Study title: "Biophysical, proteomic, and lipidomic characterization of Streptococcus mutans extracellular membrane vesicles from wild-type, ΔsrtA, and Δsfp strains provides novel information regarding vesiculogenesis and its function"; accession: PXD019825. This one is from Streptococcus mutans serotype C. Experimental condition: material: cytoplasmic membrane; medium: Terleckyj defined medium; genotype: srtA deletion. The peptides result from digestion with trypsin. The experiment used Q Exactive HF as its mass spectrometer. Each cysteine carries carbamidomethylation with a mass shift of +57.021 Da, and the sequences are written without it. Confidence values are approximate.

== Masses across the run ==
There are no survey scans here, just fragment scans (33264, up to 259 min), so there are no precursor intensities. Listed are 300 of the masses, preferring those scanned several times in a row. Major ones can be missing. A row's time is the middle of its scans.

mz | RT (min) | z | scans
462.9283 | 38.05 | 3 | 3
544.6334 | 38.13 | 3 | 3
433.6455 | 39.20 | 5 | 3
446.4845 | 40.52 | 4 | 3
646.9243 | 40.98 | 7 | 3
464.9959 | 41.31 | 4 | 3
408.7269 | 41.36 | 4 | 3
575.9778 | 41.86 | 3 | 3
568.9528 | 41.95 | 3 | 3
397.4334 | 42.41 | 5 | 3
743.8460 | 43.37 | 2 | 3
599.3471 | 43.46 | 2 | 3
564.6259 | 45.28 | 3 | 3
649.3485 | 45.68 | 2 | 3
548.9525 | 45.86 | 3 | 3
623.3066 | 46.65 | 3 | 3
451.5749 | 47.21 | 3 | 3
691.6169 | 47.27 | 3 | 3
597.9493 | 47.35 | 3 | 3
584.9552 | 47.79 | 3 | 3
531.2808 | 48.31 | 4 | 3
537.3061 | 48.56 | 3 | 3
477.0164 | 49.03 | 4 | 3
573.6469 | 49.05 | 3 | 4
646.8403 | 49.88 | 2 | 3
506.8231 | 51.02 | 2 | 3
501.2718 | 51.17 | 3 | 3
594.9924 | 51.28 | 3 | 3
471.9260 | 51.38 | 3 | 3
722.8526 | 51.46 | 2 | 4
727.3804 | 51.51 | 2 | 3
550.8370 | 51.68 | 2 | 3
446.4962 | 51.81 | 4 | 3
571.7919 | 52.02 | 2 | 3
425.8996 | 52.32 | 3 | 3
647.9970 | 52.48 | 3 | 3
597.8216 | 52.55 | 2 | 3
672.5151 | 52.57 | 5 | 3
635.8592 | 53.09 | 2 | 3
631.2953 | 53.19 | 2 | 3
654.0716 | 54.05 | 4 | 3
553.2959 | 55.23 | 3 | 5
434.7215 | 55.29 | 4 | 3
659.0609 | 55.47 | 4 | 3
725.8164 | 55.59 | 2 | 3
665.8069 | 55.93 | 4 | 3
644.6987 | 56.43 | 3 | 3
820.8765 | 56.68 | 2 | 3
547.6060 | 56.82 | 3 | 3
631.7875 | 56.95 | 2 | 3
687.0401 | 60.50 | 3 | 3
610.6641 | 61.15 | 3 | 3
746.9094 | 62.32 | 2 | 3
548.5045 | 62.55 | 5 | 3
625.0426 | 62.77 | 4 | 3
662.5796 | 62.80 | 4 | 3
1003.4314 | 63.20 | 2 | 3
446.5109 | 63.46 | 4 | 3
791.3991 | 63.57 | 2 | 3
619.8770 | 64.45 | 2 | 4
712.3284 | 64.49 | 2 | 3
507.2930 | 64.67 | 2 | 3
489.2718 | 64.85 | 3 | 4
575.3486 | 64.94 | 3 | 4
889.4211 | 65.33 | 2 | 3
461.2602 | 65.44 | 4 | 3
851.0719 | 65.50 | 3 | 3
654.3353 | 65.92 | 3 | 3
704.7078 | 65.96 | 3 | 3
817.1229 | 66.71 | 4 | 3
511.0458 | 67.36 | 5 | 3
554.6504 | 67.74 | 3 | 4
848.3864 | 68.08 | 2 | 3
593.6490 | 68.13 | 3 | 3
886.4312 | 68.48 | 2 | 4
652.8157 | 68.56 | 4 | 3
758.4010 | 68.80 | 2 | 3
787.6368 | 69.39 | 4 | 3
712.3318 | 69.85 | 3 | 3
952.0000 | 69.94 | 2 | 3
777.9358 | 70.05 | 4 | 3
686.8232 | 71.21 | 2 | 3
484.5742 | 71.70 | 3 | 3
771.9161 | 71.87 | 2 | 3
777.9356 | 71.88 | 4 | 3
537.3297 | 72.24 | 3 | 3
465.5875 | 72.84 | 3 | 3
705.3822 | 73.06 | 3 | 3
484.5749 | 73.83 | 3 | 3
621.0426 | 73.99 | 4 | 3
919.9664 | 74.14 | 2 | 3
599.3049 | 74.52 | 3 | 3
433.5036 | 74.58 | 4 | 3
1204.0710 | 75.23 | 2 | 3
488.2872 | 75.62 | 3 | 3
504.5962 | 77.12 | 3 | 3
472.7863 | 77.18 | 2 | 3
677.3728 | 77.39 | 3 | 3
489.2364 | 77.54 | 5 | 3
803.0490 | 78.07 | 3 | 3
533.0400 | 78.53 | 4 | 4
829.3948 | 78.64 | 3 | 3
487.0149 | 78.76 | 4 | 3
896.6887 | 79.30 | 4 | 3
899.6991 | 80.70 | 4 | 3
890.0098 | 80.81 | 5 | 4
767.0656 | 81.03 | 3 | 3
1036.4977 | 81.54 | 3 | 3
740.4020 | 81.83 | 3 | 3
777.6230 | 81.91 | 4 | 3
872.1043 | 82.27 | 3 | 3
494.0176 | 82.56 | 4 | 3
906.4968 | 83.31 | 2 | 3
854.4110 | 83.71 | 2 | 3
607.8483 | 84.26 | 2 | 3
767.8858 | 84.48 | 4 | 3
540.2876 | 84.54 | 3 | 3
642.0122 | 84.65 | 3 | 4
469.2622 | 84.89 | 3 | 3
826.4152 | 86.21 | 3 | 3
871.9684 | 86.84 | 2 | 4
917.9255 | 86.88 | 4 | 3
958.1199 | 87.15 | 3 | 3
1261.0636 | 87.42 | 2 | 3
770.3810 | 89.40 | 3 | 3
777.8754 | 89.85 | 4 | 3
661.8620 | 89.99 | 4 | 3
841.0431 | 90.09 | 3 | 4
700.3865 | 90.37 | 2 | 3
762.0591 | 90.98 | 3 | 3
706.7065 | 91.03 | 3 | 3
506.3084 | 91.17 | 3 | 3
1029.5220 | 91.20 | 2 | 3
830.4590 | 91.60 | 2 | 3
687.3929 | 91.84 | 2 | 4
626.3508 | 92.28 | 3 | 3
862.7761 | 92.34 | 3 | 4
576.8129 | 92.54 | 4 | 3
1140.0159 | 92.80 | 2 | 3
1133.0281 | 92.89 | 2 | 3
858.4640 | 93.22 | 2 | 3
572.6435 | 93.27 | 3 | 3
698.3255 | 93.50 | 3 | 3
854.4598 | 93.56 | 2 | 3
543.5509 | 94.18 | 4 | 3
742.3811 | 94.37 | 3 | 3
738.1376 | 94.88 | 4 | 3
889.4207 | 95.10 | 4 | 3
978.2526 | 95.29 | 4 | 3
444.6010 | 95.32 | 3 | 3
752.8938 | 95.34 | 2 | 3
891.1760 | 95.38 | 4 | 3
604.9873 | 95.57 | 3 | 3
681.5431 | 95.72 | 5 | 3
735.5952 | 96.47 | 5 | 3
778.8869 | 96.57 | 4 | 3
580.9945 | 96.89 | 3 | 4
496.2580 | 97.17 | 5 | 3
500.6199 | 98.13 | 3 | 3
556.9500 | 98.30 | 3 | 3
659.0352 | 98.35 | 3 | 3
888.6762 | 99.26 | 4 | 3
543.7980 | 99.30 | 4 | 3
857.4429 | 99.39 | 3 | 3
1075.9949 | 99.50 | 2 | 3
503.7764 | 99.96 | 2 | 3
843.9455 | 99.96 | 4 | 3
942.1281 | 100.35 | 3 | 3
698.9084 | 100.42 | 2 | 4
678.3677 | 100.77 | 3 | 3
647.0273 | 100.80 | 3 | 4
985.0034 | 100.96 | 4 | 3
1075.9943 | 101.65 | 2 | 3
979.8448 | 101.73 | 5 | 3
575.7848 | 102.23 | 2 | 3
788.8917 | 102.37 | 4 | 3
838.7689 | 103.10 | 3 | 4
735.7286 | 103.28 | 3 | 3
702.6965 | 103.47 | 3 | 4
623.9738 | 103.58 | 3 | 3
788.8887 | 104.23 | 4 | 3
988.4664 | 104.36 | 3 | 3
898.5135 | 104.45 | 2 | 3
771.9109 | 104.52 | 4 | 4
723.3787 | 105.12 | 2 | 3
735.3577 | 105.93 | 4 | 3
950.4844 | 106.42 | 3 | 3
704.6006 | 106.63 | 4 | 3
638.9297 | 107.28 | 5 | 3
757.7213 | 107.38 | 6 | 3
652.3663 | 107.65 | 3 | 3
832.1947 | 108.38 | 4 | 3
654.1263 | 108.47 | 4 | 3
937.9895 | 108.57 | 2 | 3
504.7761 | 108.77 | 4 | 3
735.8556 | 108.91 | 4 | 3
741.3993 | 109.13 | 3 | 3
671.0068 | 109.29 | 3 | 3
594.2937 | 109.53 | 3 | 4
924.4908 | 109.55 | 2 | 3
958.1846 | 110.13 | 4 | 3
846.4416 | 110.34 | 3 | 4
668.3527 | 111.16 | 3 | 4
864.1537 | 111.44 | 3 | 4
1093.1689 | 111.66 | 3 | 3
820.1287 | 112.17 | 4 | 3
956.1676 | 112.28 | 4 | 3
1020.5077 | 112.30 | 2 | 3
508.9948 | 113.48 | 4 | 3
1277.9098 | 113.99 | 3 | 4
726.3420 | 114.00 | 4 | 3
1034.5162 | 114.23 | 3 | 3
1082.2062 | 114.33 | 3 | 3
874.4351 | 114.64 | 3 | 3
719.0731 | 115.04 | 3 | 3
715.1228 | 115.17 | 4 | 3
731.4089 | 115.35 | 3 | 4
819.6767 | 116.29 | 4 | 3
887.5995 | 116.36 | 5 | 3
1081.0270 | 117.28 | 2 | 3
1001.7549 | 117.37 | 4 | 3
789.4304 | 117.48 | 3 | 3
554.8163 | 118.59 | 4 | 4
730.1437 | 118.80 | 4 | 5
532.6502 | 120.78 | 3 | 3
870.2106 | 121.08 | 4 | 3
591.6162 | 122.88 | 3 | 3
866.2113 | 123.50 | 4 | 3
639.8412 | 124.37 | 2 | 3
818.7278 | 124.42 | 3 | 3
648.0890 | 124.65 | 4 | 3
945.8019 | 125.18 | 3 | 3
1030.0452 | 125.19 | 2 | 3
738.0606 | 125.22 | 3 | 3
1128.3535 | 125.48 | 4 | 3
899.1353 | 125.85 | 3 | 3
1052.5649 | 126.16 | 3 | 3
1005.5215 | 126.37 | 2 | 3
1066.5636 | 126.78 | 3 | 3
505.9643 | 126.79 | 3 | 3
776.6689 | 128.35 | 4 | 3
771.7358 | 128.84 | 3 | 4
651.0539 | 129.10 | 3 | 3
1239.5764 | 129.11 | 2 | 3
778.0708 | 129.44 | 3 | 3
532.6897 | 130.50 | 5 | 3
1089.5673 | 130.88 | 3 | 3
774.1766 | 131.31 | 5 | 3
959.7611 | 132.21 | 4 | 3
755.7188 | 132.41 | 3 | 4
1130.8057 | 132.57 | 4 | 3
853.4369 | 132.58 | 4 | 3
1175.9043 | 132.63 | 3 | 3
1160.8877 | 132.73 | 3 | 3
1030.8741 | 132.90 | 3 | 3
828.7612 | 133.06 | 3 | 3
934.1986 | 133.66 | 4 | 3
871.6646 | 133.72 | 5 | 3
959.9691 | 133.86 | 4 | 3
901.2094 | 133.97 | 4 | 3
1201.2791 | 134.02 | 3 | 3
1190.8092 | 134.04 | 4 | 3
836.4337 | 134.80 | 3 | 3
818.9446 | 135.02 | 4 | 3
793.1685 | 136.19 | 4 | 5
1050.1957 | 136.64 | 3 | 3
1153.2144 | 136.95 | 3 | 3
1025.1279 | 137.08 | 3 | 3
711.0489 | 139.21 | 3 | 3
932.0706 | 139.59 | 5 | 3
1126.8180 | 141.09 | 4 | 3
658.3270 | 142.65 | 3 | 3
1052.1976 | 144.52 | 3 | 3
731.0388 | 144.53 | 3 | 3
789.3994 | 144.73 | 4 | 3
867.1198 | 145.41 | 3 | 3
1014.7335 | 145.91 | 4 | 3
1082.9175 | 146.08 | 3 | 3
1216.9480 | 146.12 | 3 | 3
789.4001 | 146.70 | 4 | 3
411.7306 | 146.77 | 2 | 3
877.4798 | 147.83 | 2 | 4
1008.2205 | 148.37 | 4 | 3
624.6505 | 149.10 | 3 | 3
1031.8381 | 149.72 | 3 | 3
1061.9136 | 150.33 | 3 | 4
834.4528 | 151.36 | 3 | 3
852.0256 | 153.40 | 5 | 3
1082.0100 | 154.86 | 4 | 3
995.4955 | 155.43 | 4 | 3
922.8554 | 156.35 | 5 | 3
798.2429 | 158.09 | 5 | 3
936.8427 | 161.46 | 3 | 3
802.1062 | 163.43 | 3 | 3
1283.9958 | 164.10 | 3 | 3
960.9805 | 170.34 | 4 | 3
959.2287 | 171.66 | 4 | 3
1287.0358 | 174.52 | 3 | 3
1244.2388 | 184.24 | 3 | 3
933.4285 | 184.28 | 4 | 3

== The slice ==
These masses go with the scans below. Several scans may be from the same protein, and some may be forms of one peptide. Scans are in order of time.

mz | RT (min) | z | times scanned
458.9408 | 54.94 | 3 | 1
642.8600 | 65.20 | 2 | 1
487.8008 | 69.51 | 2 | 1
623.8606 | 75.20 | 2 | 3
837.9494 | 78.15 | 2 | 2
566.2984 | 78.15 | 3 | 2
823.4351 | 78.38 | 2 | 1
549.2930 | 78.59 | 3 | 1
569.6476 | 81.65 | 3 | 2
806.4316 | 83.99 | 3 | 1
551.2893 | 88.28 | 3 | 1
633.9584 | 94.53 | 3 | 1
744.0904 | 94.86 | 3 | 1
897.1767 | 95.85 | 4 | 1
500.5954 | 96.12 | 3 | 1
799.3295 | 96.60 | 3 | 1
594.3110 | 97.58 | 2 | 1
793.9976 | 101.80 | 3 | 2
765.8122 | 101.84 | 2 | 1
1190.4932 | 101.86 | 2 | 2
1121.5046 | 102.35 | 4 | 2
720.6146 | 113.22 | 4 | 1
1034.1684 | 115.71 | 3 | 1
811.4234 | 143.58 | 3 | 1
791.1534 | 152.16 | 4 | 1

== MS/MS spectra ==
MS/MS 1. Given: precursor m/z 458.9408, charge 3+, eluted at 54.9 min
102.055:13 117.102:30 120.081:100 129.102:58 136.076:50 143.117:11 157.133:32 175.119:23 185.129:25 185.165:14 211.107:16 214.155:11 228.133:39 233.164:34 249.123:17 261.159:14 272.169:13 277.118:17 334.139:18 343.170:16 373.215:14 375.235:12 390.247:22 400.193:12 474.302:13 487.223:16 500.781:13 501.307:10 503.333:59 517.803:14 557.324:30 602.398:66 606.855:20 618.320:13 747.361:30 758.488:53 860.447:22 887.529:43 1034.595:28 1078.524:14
Putative IDs:
1) VQIFEGVVISRK (prob. 99%)
From: Large ribosomal subunit protein bL19 (rplS, Q8DTP5)
Explained peaks: 120.081 immonium F | 602.398 y5 | 503.333 y4 | 129.102 y1-H2O | 758.488 y7 | 887.529 y8 | 228.133 b2 | 233.164 internal IF-CO | 1034.595 y9 | 390.247 y3 | 334.139 internal FEG | 277.118 internal FE | 249.123 internal FE-CO | 211.107 b2-NH3 | 373.215 y3-NH3 | 517.803 y9++ | 261.159 internal IF | 102.055 immonium E
Probably mixed in: IALSMIEDAEKR [z=3] - 175.119 y1 | 185.129 b2 | 618.320 y5 | 747.361 y6 | 860.447 y7 | 1078.524 y9

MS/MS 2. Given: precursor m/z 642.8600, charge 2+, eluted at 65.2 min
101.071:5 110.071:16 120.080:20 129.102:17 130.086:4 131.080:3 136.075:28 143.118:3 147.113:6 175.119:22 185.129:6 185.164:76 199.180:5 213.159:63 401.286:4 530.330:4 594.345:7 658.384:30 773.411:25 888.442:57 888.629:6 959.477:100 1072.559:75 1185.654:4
Putative IDs:
1) VLIADDQELIR (prob. 99%)
From: Response regulator transcription factor (IGS65_008820, A0AAX1K2V1)
Explained peaks: 959.477 y8 | 185.164 a2 | 1072.559 y9 | 213.159 b2 | 888.442 y7 | 658.384 y5 | 773.411 y6 | 175.119 y1 | 185.129 internal IA | 101.071 immonium Q | 1185.654 y10 | 401.286 y3 | 530.330 y4

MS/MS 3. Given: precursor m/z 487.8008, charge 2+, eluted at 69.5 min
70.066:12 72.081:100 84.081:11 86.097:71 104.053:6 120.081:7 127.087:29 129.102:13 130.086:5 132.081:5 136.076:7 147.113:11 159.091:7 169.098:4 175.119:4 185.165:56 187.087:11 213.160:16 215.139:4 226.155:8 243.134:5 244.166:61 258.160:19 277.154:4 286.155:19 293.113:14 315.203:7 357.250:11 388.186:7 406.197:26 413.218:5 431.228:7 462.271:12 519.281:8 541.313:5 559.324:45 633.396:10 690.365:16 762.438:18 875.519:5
Putative IDs:
1) VLEYLLPK (prob. 99%)
From: Glycosyltransferase (IGS65_003980, A0AAX1K4J5)
Explained peaks: 72.081 immonium V | 86.097 immonium L/I | 244.166 y2 | 185.165 a2 | 406.197 internal LEY | 762.438 y6 | 213.160 b2 | 293.113 internal EY | 129.102 y1-H2O | 70.066 immonium P | 147.113 y1 | 84.081 immonium K-NH3 | 357.250 y3 | 633.396 y5 | 226.155 y2-H2O | 519.281 internal LEYL | 136.076 immonium Y | 388.186 internal LEY-H2O | 875.519 y7 | 243.134 internal LE | 130.086 y1-NH3 | 277.154 internal YL | 215.139 internal LE-CO

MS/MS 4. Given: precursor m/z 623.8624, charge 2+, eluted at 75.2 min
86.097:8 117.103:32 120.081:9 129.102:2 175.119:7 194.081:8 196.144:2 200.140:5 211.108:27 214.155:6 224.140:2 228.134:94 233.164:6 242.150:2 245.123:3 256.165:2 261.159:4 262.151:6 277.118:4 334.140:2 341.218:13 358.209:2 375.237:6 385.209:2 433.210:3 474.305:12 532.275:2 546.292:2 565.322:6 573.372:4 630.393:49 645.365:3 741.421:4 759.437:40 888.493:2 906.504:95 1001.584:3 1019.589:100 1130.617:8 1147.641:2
Compared with scan 1, this peptide measures about 128.09 Da lighter. Shared peaks include that scan's b2. Moved by the same mass: scan 1's y3 to 262.151 (y2 here), y4 to 375.237 (y3 here), y5 to 474.305 (y4 here), y7 to 630.393 (y6 here), y8 to 759.437 (y7 here).
Putative IDs:
1) VQIFEGVVISR (prob. 99%)
From: Large ribosomal subunit protein bL19 (rplS, Q8DTP5)
Explained peaks: 1019.589 y9 | 906.504 y8 | 228.134 b2 | 630.393 y6 | 759.437 y7 | 211.108 b2-NH3 | 341.218 b3 | 474.305 y4 | 120.081 immonium F | 1130.617 y10-NH3 | 86.097 immonium L/I | 175.119 y1 | 565.322 y10-H2O++ | 214.155 internal QI-CO | 375.237 y3 | 262.151 y2 | 233.164 internal IF-CO | 200.140 a2 | 277.118 internal FE | 573.372 y5 | 261.159 internal IF | 741.421 y7-H2O | 433.210 internal FEGV | 1001.584 y9-H2O | 245.123 y2-NH3 | 242.150 internal QI | 256.165 internal GVV | 888.493 y8-H2O | 334.140 internal FEG | 358.209 y3-NH3 | 385.209 internal EGVV | 1147.641 y10

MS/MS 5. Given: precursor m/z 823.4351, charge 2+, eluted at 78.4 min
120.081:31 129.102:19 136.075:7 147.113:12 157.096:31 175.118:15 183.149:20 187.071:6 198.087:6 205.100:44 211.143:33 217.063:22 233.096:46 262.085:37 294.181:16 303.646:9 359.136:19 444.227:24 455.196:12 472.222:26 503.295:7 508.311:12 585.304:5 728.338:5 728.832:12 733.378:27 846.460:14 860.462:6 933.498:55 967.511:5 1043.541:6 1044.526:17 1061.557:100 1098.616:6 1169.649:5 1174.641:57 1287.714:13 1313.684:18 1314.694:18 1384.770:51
Putative IDs:
1) M[Oxidation]NPLIQSLTESQLR (prob. 99%)
From: Large ribosomal subunit protein bL19 (rplS, Q8DTP5)
Explained peaks: 1061.557 y9 | 1174.641 y10 | 933.498 y8 | 1384.770 y12 | 262.085 b2 | 211.143 internal PL | 733.378 y6 | 472.222 b4 | 444.227 a4 | 183.149 internal PL-CO | 359.136 b3 | 1044.526 y9-NH3 | 175.118 y1 | 846.460 y7 | 1287.714 y11 | 455.196 b4-NH3 | 503.295 y4 | 198.087 b2-CH4SO | 1043.541 y9-H2O | 585.304 b5

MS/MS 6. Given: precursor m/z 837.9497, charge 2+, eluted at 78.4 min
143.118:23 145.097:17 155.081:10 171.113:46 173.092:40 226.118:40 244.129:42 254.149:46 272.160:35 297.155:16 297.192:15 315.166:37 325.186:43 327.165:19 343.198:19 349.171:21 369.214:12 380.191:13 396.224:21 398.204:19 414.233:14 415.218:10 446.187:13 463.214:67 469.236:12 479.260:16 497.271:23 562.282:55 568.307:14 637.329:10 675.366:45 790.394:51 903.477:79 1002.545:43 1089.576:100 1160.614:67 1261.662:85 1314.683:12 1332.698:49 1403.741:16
Putative IDs:
1) VATAATASVLDIVNSDK (prob. 99%)
From: Large ribosomal subunit protein uL4 (rplD, A0AAX1K1J5)
Explained peaks: 1089.576 y10 | 1261.662 y12 | 903.477 y8 | 463.214 y4 | 1160.614 y11 | 562.282 y5 | 790.394 y7 | 1332.698 y13 | 171.113 b2 | 254.149 b3-H2O | 675.366 y6 | 1002.545 y9 | 325.186 b4-H2O | 244.129 y2-H2O | 173.092 internal AT | 315.166 internal ATAA | 272.160 b3 | 497.271 b6-H2O | 143.118 a2 | 396.224 b5-H2O | 349.171 y3 | 343.198 b4 | 145.097 internal AT-CO | 1403.741 y14 | 414.233 b5 | 568.307 b7-H2O | 446.187 y4-NH3 | 1314.683 y13-H2O | 415.218 internal SVLD | 155.081 internal AT-H2O

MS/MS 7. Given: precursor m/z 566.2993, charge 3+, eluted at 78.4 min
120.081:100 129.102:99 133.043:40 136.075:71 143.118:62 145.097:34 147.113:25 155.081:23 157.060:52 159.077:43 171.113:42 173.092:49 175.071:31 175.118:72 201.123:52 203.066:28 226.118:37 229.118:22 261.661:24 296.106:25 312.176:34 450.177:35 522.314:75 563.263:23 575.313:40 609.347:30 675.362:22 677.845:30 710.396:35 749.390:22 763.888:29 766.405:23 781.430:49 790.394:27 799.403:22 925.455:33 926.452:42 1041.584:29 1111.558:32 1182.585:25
Compared with scan 6, the neutral mass is about 21.99 Da heavier. Shared peaks include that scan's b2 and y6. Moved by the same mass: scan 6's y8 to 925.455, y10 to 1111.558, y11 to 1182.585.
Putative IDs:
1) VATAATASVLDIVNSDK with a sodium ion in place of a proton (+21.982 Da); the site is not settled (prob. 90%)
From: Large ribosomal subunit protein uL4 (rplD, A0AAX1K1J5)
Explained peaks: 129.102 y1-H2O | 143.118 a2 | 171.113 b2 | 925.455 y8 | 1111.558 y10 | 677.845 y13++ | 763.888 y15++ | 790.394 y16-H2O++ | 1182.585 y11 | 147.113 y1 | 675.362 y6 | 799.403 y16++

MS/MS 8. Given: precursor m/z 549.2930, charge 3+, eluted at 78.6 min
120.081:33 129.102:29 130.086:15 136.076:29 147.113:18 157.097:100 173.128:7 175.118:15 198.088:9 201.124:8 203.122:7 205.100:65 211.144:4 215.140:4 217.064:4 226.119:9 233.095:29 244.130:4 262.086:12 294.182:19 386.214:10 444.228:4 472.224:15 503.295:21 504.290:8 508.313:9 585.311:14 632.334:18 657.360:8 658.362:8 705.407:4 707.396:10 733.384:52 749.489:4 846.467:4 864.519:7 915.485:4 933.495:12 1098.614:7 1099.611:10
Same neutral mass as scan 5, at another charge and at about the same time. Recurring here: scan 5's b2, b4, b5, y1, y4, y6, y7 and y8.
Putative IDs:
1) M[Oxidation]NPLIQSLTESQLR (prob. 99%)
From: Large ribosomal subunit protein bL19 (rplS, Q8DTP5)
Explained peaks: 733.384 y6 | 503.295 y4 | 632.334 y5 | 472.224 b4 | 175.118 y1 | 585.311 b5 | 262.086 b2 | 933.495 y8 | 198.088 b2-CH4SO | 915.485 y8-H2O | 846.467 y7 | 444.228 a4
Probably mixed in: TMVGSASFDKITLFK [z=3] - 147.113 y1 | 233.095 b2 | 294.182 y2 | 508.313 y4 | 749.489 y6 | 864.519 y7 | 1098.614 y9

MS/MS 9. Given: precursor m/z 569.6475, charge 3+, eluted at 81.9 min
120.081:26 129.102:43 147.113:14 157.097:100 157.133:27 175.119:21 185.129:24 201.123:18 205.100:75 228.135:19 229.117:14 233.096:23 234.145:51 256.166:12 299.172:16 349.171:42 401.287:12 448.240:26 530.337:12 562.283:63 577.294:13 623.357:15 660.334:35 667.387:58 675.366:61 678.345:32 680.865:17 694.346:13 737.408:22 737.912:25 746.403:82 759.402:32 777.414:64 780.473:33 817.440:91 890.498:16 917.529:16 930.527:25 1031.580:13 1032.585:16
Putative IDs:
1) TKEFATVLAALNVDSK (prob. 99%)
From: Large ribosomal subunit protein uL4 (rplD, A0AAX1K1J5)
Explained peaks: 817.440 y8 | 746.403 y7 | 777.414 b7 | 562.283 y5 | 675.366 y6 | 234.145 y2 | 129.102 y1-H2O | 349.171 y3 | 660.334 b6-H2O | 678.345 b6 | 759.402 b7-H2O | 157.133 internal LA-CO | 120.081 immonium F | 448.240 y4 | 930.527 y9 | 185.129 internal LA | 228.135 internal LN | 201.123 internal TV | 890.498 b8 | 299.172 internal ALN | 147.113 y1 | 577.294 b5 | 256.166 internal LAA

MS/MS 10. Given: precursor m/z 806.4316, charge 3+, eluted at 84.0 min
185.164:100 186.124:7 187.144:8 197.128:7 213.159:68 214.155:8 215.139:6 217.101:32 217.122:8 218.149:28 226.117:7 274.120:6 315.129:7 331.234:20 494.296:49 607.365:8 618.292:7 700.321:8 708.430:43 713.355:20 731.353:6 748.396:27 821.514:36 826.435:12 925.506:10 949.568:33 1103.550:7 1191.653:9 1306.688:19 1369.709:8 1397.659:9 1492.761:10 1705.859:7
Putative IDs:
1) VLAQDGKNVWDNQQITIYLAK (prob. 99%)
From: Glycosyltransferase (IGS65_003980, A0AAX1K4J5)
Explained peaks: 185.164 a2 | 213.159 b2 | 494.296 y4 | 708.430 y6 | 821.514 y7 | 949.568 y8 | 218.149 y2 | 331.234 y3 | 1306.688 y11 | 826.435 b8 | 1492.761 y12 | 925.506 b9 | 1191.653 y10 | 187.144 internal IT-CO | 315.129 internal AQD | 186.124 internal GK | 197.128 internal IT-H2O | 1705.859 y14 | 215.139 internal IT

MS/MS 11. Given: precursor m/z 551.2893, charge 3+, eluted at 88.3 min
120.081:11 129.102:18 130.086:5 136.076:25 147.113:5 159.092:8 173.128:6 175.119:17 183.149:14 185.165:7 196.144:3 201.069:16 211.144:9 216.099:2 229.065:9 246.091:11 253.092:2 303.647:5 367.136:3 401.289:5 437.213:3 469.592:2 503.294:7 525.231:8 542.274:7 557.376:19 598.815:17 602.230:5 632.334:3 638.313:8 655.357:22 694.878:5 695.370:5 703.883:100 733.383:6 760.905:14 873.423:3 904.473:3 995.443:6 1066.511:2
Putative IDs: none found

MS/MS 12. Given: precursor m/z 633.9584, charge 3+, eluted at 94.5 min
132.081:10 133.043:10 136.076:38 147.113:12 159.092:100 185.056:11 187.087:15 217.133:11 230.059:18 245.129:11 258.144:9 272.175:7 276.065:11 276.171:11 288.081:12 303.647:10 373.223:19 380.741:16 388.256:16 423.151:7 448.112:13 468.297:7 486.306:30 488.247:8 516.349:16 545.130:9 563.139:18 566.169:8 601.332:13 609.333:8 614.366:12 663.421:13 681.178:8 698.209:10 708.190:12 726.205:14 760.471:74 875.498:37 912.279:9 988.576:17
Putative IDs:
1) CDGDDYWIDPFKLQK (prob. 99%)
From: Glycosyltransferase (IGS65_003980, A0AAX1K4J5)
Explained peaks: 159.092 immonium W | 760.471 y6 | 136.076 immonium Y | 875.498 y7 | 486.306 internal PFKL | 373.223 internal PFK | 563.139 b5 | 988.576 y8 | 388.256 y3 | 516.349 y4 | 380.741 y6++ | 726.205 b6 | 448.112 b4 | 663.421 y5 | 708.190 b6-H2O | 147.113 y1 | 288.081 internal DGD | 614.366 internal PFKLQ | 276.171 internal FK | 276.065 b2 | 245.129 internal PF | 217.133 internal PF-CO | 698.209 a6 | 133.043 a1 | 545.130 b5-H2O | 258.144 y2-NH3 | 912.279 b7 | 488.247 internal DPFK

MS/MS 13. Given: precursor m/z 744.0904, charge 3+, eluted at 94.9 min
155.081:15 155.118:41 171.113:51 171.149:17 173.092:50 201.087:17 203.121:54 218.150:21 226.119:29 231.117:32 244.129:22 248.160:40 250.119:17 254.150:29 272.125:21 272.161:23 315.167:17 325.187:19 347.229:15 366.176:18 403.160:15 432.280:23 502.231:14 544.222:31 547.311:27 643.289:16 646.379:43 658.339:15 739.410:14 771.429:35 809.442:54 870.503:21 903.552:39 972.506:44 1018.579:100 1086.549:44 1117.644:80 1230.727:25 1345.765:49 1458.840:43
Against scan 6, the neutral mass is about 555.36 Da heavier. Shared peaks include scan 6's b2 and b3. Moved by the same mass: that scan's y4 to 1018.579 (y9 here), y5 to 1117.644 (y10 here), y6 to 1230.727 (y11 here), y7 to 1345.765 (y12 here), y8 to 1458.840 (y13 here).
Putative IDs:
1) VATAATASVLDIVN[Deamidated]SDKLLVTK (prob. 90%)
From: Large ribosomal subunit protein uL4 (rplD, A0AAX1K1J5)
Explained peaks: 1018.579 y9 | 1117.644 y10 | 171.113 b2 | 173.092 internal AT | 1345.765 y12 | 1458.840 y13 | 248.160 y2 | 903.552 y8 | 254.150 b3-H2O | 1230.727 y11 | 272.161 b3 | 244.129 internal DK | 325.187 b4-H2O | 315.167 internal ATAA | 347.229 y3 | 155.081 internal AT-H2O

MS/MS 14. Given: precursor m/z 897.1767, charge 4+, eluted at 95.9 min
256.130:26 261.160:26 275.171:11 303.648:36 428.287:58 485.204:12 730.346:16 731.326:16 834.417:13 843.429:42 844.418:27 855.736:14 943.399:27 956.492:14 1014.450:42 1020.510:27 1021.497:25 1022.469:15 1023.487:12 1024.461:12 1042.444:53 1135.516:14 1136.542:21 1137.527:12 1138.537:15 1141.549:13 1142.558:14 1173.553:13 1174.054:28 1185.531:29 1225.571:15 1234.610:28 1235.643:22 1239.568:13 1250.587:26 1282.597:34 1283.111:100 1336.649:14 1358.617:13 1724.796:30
Putative IDs: no confident match

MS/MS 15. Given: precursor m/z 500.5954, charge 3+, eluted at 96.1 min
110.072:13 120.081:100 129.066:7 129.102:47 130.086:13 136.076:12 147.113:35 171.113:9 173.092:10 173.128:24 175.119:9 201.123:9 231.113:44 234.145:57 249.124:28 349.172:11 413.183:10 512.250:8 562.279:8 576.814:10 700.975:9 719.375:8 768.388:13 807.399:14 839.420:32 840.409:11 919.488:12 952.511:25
Putative IDs:
1) EFATVLAALNVDSK, carrying a sodium ion in place of a proton (+21.982 Da) at an undetermined site (prob. 90%)
From: Large ribosomal subunit protein uL4 (rplD, A0AAX1K1J5)
Explained peaks: 120.081 immonium F | 234.145 y2 | 129.102 y1-H2O | 147.113 y1 | 839.420 y8 | 249.124 a2 | 952.511 y9 | 173.128 internal TV-CO | 768.388 y7 | 130.086 y1-NH3 | 349.172 y6++ | 576.814 y11++ | 173.092 internal AT | 201.123 internal TV

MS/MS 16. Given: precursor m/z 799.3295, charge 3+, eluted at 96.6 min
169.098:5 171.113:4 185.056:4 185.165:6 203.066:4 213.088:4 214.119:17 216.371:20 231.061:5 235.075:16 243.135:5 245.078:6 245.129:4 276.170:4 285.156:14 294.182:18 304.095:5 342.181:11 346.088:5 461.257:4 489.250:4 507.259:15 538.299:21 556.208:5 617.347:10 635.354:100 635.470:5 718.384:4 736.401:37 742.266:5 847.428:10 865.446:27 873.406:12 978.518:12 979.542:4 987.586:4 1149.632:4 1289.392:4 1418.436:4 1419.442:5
Putative IDs:
1) M[Oxidation]SSFSADSDDDDELETPPFFK (prob. 99%)
From: Cell division protein FtsZ (ftsZ, Q8DVD9)
Explained peaks: 635.354 y5 | 736.401 y6 | 865.446 y7 | 538.299 y4 | 294.182 y2 | 235.075 b2 | 978.518 y8 | 342.181 internal PPF | 847.428 y7-H2O | 245.078 internal DE | 742.266 b7 | 243.135 internal EL | 304.095 b3-H2O | 231.061 internal DD | 346.088 internal DDD | 1419.442 b13 M+1 | 556.208 b5 | 1289.392 b12 | 1418.436 b13 | 245.129 internal PF | 489.250 internal PPFF | 185.056 internal DS-H2O | 203.066 internal DS | 718.384 y6-H2O | 276.170 y2-H2O

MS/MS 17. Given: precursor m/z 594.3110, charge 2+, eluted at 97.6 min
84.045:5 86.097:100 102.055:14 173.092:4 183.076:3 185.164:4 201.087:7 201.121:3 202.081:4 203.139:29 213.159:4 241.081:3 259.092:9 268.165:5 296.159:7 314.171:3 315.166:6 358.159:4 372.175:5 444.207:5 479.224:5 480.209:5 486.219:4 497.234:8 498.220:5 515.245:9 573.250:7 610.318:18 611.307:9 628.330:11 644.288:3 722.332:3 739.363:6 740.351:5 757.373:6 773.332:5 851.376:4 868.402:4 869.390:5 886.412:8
Putative IDs:
1) EAISNIEEVLA (prob. 99%)
From: Large ribosomal subunit protein uL4 (rplD, A0AAX1K1J5)
Explained peaks: 86.097 immonium L/I | 203.139 y2 | 610.318 b6-H2O | 102.055 a1 | 628.330 b6 | 515.245 b5 | 611.307 b6-NH3 | 259.092 internal EE | 886.412 b8 | 497.234 b5-H2O | 296.159 b3-H2O | 201.087 b2 | 757.373 b7 | 739.363 b7-H2O | 315.166 internal ISN | 498.220 b5-NH3 | 740.351 b7-NH3 | 84.045 immonium E-H2O | 444.207 internal SNIE | 372.175 internal IEE | 869.390 b8-NH3 | 358.159 internal EEV | 185.164 internal VL-CO | 202.081 internal SN | 486.219 internal NIEE | 173.092 a2 | 868.402 b8-H2O | 213.159 internal VL | 241.081 internal EE-H2O | 183.076 b2-H2O | 314.171 b3

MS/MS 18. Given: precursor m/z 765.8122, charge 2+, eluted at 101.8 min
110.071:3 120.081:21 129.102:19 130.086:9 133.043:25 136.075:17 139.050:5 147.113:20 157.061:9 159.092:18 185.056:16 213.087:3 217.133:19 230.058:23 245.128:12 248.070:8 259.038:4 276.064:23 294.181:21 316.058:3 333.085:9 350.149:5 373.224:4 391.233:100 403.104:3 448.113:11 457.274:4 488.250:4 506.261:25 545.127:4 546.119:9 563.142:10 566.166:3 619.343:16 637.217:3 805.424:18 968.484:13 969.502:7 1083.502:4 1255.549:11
Compared with scan 12, this peptide measures about 369.24 Da lighter. Shared peaks include scan 12's b2, b4, b5 and y1. Moved by the same mass: scan 12's y5 to 294.181 (y2 here), y6 to 391.233 (y3 here), y7 to 506.261 (y4 here), y8 to 619.343 (y5 here).
Putative IDs:
1) CDGDDYWIDPFK (prob. 99%)
From: Glycosyltransferase (IGS65_003980, A0AAX1K4J5)
Explained peaks: 391.233 y3 | 133.043 a1 | 506.261 y4 | 276.064 b2 | 120.081 immonium F | 294.181 y2 | 147.113 y1 | 217.133 internal PF-CO | 129.102 y1-H2O | 159.092 immonium W | 805.424 y6 | 136.075 immonium Y | 619.343 y5 | 968.484 y7 | 245.128 internal PF | 448.113 b4 | 1255.549 y10 | 563.142 b5 | 130.086 y1-NH3 | 333.085 b3 | 248.070 a2 | 350.149 internal YW | 545.127 b5-H2O | 373.224 y3-H2O | 1083.502 y8 | 488.250 y4-H2O | 213.087 internal DP

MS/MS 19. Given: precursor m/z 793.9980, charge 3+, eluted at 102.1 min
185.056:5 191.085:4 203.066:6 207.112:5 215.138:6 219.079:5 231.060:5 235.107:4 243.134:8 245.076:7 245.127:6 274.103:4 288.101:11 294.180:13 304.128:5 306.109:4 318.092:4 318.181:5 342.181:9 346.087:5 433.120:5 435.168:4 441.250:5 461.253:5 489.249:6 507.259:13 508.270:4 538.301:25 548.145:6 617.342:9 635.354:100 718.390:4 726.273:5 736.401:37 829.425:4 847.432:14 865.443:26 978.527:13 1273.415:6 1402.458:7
Relative to scan 16, the neutral mass is about 15.99 Da lighter. Recurring here: scan 16's y2, y4, y5, y6, y7 and y8. Moved by the same mass: scan 16's b2 to 219.079, b7 to 726.273, b12 to 1273.415, b13 to 1402.458.
Putative IDs:
1) MSSFSADSDDDDELETPPFFK (prob. 99%)
From: Cell division protein FtsZ (ftsZ, Q8DVD9)
Explained peaks: 635.354 y5 | 736.401 y6 | 865.443 y7 | 538.301 y4 | 847.432 y7-H2O | 978.527 y8 | 294.180 y2 | 288.101 b3-H2O | 342.181 internal PPF | 243.134 internal EL | 1402.458 b13 | 245.076 internal DE | 203.066 internal DS | 1273.415 b12 | 489.249 internal PPFF | 215.138 internal EL-CO | 245.127 internal PF | 207.112 internal SF-CO | 726.273 b7 | 441.250 y3 | 219.079 b2 | 231.060 internal DD | 433.120 internal DSDD | 185.056 internal DS-H2O | 318.181 y5++ | 346.087 internal DDD | 718.390 y6-H2O | 191.085 a2 | 235.107 internal SF | 318.092 internal DSD | 435.168 b4-H2O | 274.103 internal SAD | 306.109 b3

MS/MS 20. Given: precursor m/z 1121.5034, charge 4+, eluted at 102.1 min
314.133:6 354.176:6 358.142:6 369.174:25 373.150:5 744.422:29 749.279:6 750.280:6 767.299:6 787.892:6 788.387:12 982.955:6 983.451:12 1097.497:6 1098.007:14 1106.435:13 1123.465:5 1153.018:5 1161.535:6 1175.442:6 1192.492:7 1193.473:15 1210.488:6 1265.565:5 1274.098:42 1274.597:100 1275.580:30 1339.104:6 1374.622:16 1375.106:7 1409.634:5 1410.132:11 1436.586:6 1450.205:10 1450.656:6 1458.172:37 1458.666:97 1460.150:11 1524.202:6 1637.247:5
Putative IDs:
1) QNFDFDLNESPEMPAAEPQ[Deamidated]QTQSSSEPQQSAFGDWNLRR (prob. 30%)
2) QNFDFDLNESPEMPAAEPQQTQ[Deamidated]SSSEPQQSAFGDWNLRR (prob. 25%)
3) QNFDFDLNESPEMPAAEPQQTQSSSEPQ[Deamidated]QSAFGDWNLRR (prob. 10%)
4) QNFDFDLNESPEMPAAEPQQTQSSSEPQQ[Deamidated]SAFGDWNLRR (prob. 10%)
These differ only in where the modification sits.
From: Cell division protein FtsZ (ftsZ, Q8DVD9), if the peptide is right
Explained peaks (top candidate): 1274.597 y22++ | 1458.666 y26++ | 744.422 y5 | 369.174 internal PAAE | 1374.622 y24++ | 1193.473 b10-NH3 | 1098.007 y19++ M+1 | 1106.435 b9-NH3 | 788.387 y13++ M+1 | 983.451 y17++ M+1 | 1410.132 y25++ | 1192.492 b10-H2O | 358.142 internal PEM | 787.892 y13++ | 1339.104 y23++ | 354.176 internal PQQ | 982.955 y17++ | 750.280 b6-NH3 | 1097.497 y19++ | 767.299 b6 | 1210.488 b10 | 314.133 internal ESP | 749.279 b6-H2O | 1161.535 y20++ | 1524.202 y27++ | 1436.586 b12 | 1265.565 y22-H2O++ | 1153.018 y20-NH3++ | 373.150 b3-NH3 | 1123.465 b9 | 1637.247 y29++

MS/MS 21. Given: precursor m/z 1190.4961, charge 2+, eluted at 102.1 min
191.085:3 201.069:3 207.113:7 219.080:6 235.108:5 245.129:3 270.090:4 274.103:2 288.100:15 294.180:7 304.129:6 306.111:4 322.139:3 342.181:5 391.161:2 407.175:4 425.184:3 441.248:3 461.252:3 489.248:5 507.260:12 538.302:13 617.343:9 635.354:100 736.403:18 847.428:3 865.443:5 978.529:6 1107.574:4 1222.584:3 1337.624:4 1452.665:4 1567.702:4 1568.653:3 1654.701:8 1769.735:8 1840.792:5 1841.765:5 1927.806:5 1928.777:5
The same neutral mass as scan 19, in a different charge state and at about the same time. Shared peaks include scan 19's b3, y2, y3, y4, y5, y6, y7 and y8.
Putative IDs:
1) MSSFSADSDDDDELETPPFFK (prob. 99%)
From: Cell division protein FtsZ (ftsZ, Q8DVD9)
Explained peaks: 635.354 y5 | 736.403 y6 | 288.100 b3-H2O | 538.302 y4 | 1769.735 y15 | 1654.701 y14 | 294.180 y2 | 207.113 internal SF-CO | 219.080 b2 | 304.129 internal SSF-H2O | 978.529 y8 | 865.443 y7 | 342.181 internal PPF | 1927.806 y17 | 489.248 internal PPFF | 1840.792 y16 | 235.108 internal SF | 306.111 b3 | 1107.574 y9 | 1452.665 y12 | 1337.624 y11 | 322.139 internal SSF | 441.248 y3 | 1222.584 y10 | 191.085 a2 | 245.129 internal PF | 201.069 b2-H2O | 847.428 y7-H2O | 274.103 internal SAD

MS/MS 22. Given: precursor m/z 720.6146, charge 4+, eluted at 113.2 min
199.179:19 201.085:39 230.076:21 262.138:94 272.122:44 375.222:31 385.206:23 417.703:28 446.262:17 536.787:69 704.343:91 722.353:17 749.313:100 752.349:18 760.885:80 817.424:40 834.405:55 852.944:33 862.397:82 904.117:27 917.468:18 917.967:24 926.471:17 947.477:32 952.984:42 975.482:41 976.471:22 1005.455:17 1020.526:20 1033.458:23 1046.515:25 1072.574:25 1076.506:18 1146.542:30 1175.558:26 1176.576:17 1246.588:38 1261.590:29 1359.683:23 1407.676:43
Putative IDs: no peptide assigned

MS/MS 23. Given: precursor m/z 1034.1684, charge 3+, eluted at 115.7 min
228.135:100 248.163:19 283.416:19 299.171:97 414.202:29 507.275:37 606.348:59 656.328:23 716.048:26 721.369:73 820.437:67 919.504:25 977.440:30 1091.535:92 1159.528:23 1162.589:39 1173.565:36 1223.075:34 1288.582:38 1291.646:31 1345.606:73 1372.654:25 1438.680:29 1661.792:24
Putative IDs: no peptide assigned

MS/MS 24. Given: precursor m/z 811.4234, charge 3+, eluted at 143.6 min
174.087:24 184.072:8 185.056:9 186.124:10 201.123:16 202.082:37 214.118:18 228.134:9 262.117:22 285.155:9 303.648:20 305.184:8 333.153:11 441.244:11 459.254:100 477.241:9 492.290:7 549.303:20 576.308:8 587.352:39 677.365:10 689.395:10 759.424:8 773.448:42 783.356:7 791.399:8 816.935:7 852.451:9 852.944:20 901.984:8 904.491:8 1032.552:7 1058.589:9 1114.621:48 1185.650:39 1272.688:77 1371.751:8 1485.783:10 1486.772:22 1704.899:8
Putative IDs: no peptide assigned

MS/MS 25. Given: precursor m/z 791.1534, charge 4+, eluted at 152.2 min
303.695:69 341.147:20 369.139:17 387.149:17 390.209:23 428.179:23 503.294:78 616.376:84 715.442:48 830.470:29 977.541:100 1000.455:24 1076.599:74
Putative IDs:
1) EAGEVTLNDAIFGIEPNESVVFDVIISQR (prob. 90%)
From: Large ribosomal subunit protein uL4 (rplD, A0AAX1K1J5)
Explained peaks: 977.541 y8 | 616.376 y5 | 503.294 y4 | 1076.599 y9 | 715.442 y6 | 830.470 y7 | 1000.455 b10 | 390.209 y3 | 428.179 internal PNES | 341.147 internal EPN | 387.149 b4 | 369.139 b4-H2O

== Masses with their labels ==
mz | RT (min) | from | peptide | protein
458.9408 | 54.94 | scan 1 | VQIFEGVVISRK | rplS
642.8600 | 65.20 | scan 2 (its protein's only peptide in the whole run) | VLIADDQELIR | Response regulator transcription factor (A0AAX1K2V1) (rests on one peptide)
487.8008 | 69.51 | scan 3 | VLEYLLPK | Glycosyltransferase (A0AAX1K4J5)
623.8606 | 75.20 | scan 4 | VQIFEGVVISR | rplS
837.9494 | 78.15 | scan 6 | VATAATASVLDIVNSDK | rplD
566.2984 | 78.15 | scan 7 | VATAATASVLDIVNSDK and a sodium ion in place of a proton (+21.982 Da), position not fixed by the fragments | rplD
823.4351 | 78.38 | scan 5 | M[Oxidation]NPLIQSLTESQLR | rplS
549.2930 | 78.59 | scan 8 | M[Oxidation]NPLIQSLTESQLR | rplS
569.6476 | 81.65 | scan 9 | TKEFATVLAALNVDSK | rplD
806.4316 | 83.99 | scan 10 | VLAQDGKNVWDNQQITIYLAK | Glycosyltransferase (A0AAX1K4J5)
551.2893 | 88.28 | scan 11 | unknown | -
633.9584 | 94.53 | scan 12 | CDGDDYWIDPFKLQK | Glycosyltransferase (A0AAX1K4J5)
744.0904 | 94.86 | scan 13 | VATAATASVLDIVN[Deamidated]SDKLLVTK | rplD
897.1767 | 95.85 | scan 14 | unknown | -
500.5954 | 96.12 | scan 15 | EFATVLAALNVDSK + a sodium ion in place of a proton (+21.982 Da) (site open) | rplD
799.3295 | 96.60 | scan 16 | M[Oxidation]SSFSADSDDDDELETPPFFK | ftsZ
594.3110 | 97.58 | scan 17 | EAISNIEEVLA | rplD
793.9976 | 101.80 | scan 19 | MSSFSADSDDDDELETPPFFK | ftsZ
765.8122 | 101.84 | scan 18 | CDGDDYWIDPFK | Glycosyltransferase (A0AAX1K4J5)
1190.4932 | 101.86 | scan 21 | MSSFSADSDDDDELETPPFFK | ftsZ
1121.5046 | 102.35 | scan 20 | QNFDFDLNESPEMPAAEPQ[Deamidated]QTQSSSEPQQSAFGDWNLRR (only a guess) | ftsZ, if the peptide is right
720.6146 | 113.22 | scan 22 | unknown | -
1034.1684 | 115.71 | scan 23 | unknown | -
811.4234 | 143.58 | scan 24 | unknown | -
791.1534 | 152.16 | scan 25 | EAGEVTLNDAIFGIEPNESVVFDVIISQR | rplD

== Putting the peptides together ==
- Scans 1, 4, 5 and 8: 3 peptides of Large ribosomal subunit protein bL19 (rplS, Q8DTP5). These scans cover residues 1-14 and 40-51 of its 115 residues.
- Scans 3, 10, 12 and 18: 4 peptides of Glycosyltransferase (IGS65_003980, A0AAX1K4J5). These scans cover residues 91-105, 251-258 and 265-285 of its 465 residues.
- Scans 6, 7, 9, 13, 15, 17 and 25: 6 peptides of Large ribosomal subunit protein uL4 (rplD, A0AAX1K1J5). These scans cover residues 13-41, 136-151 and 175-207 of its 207 residues.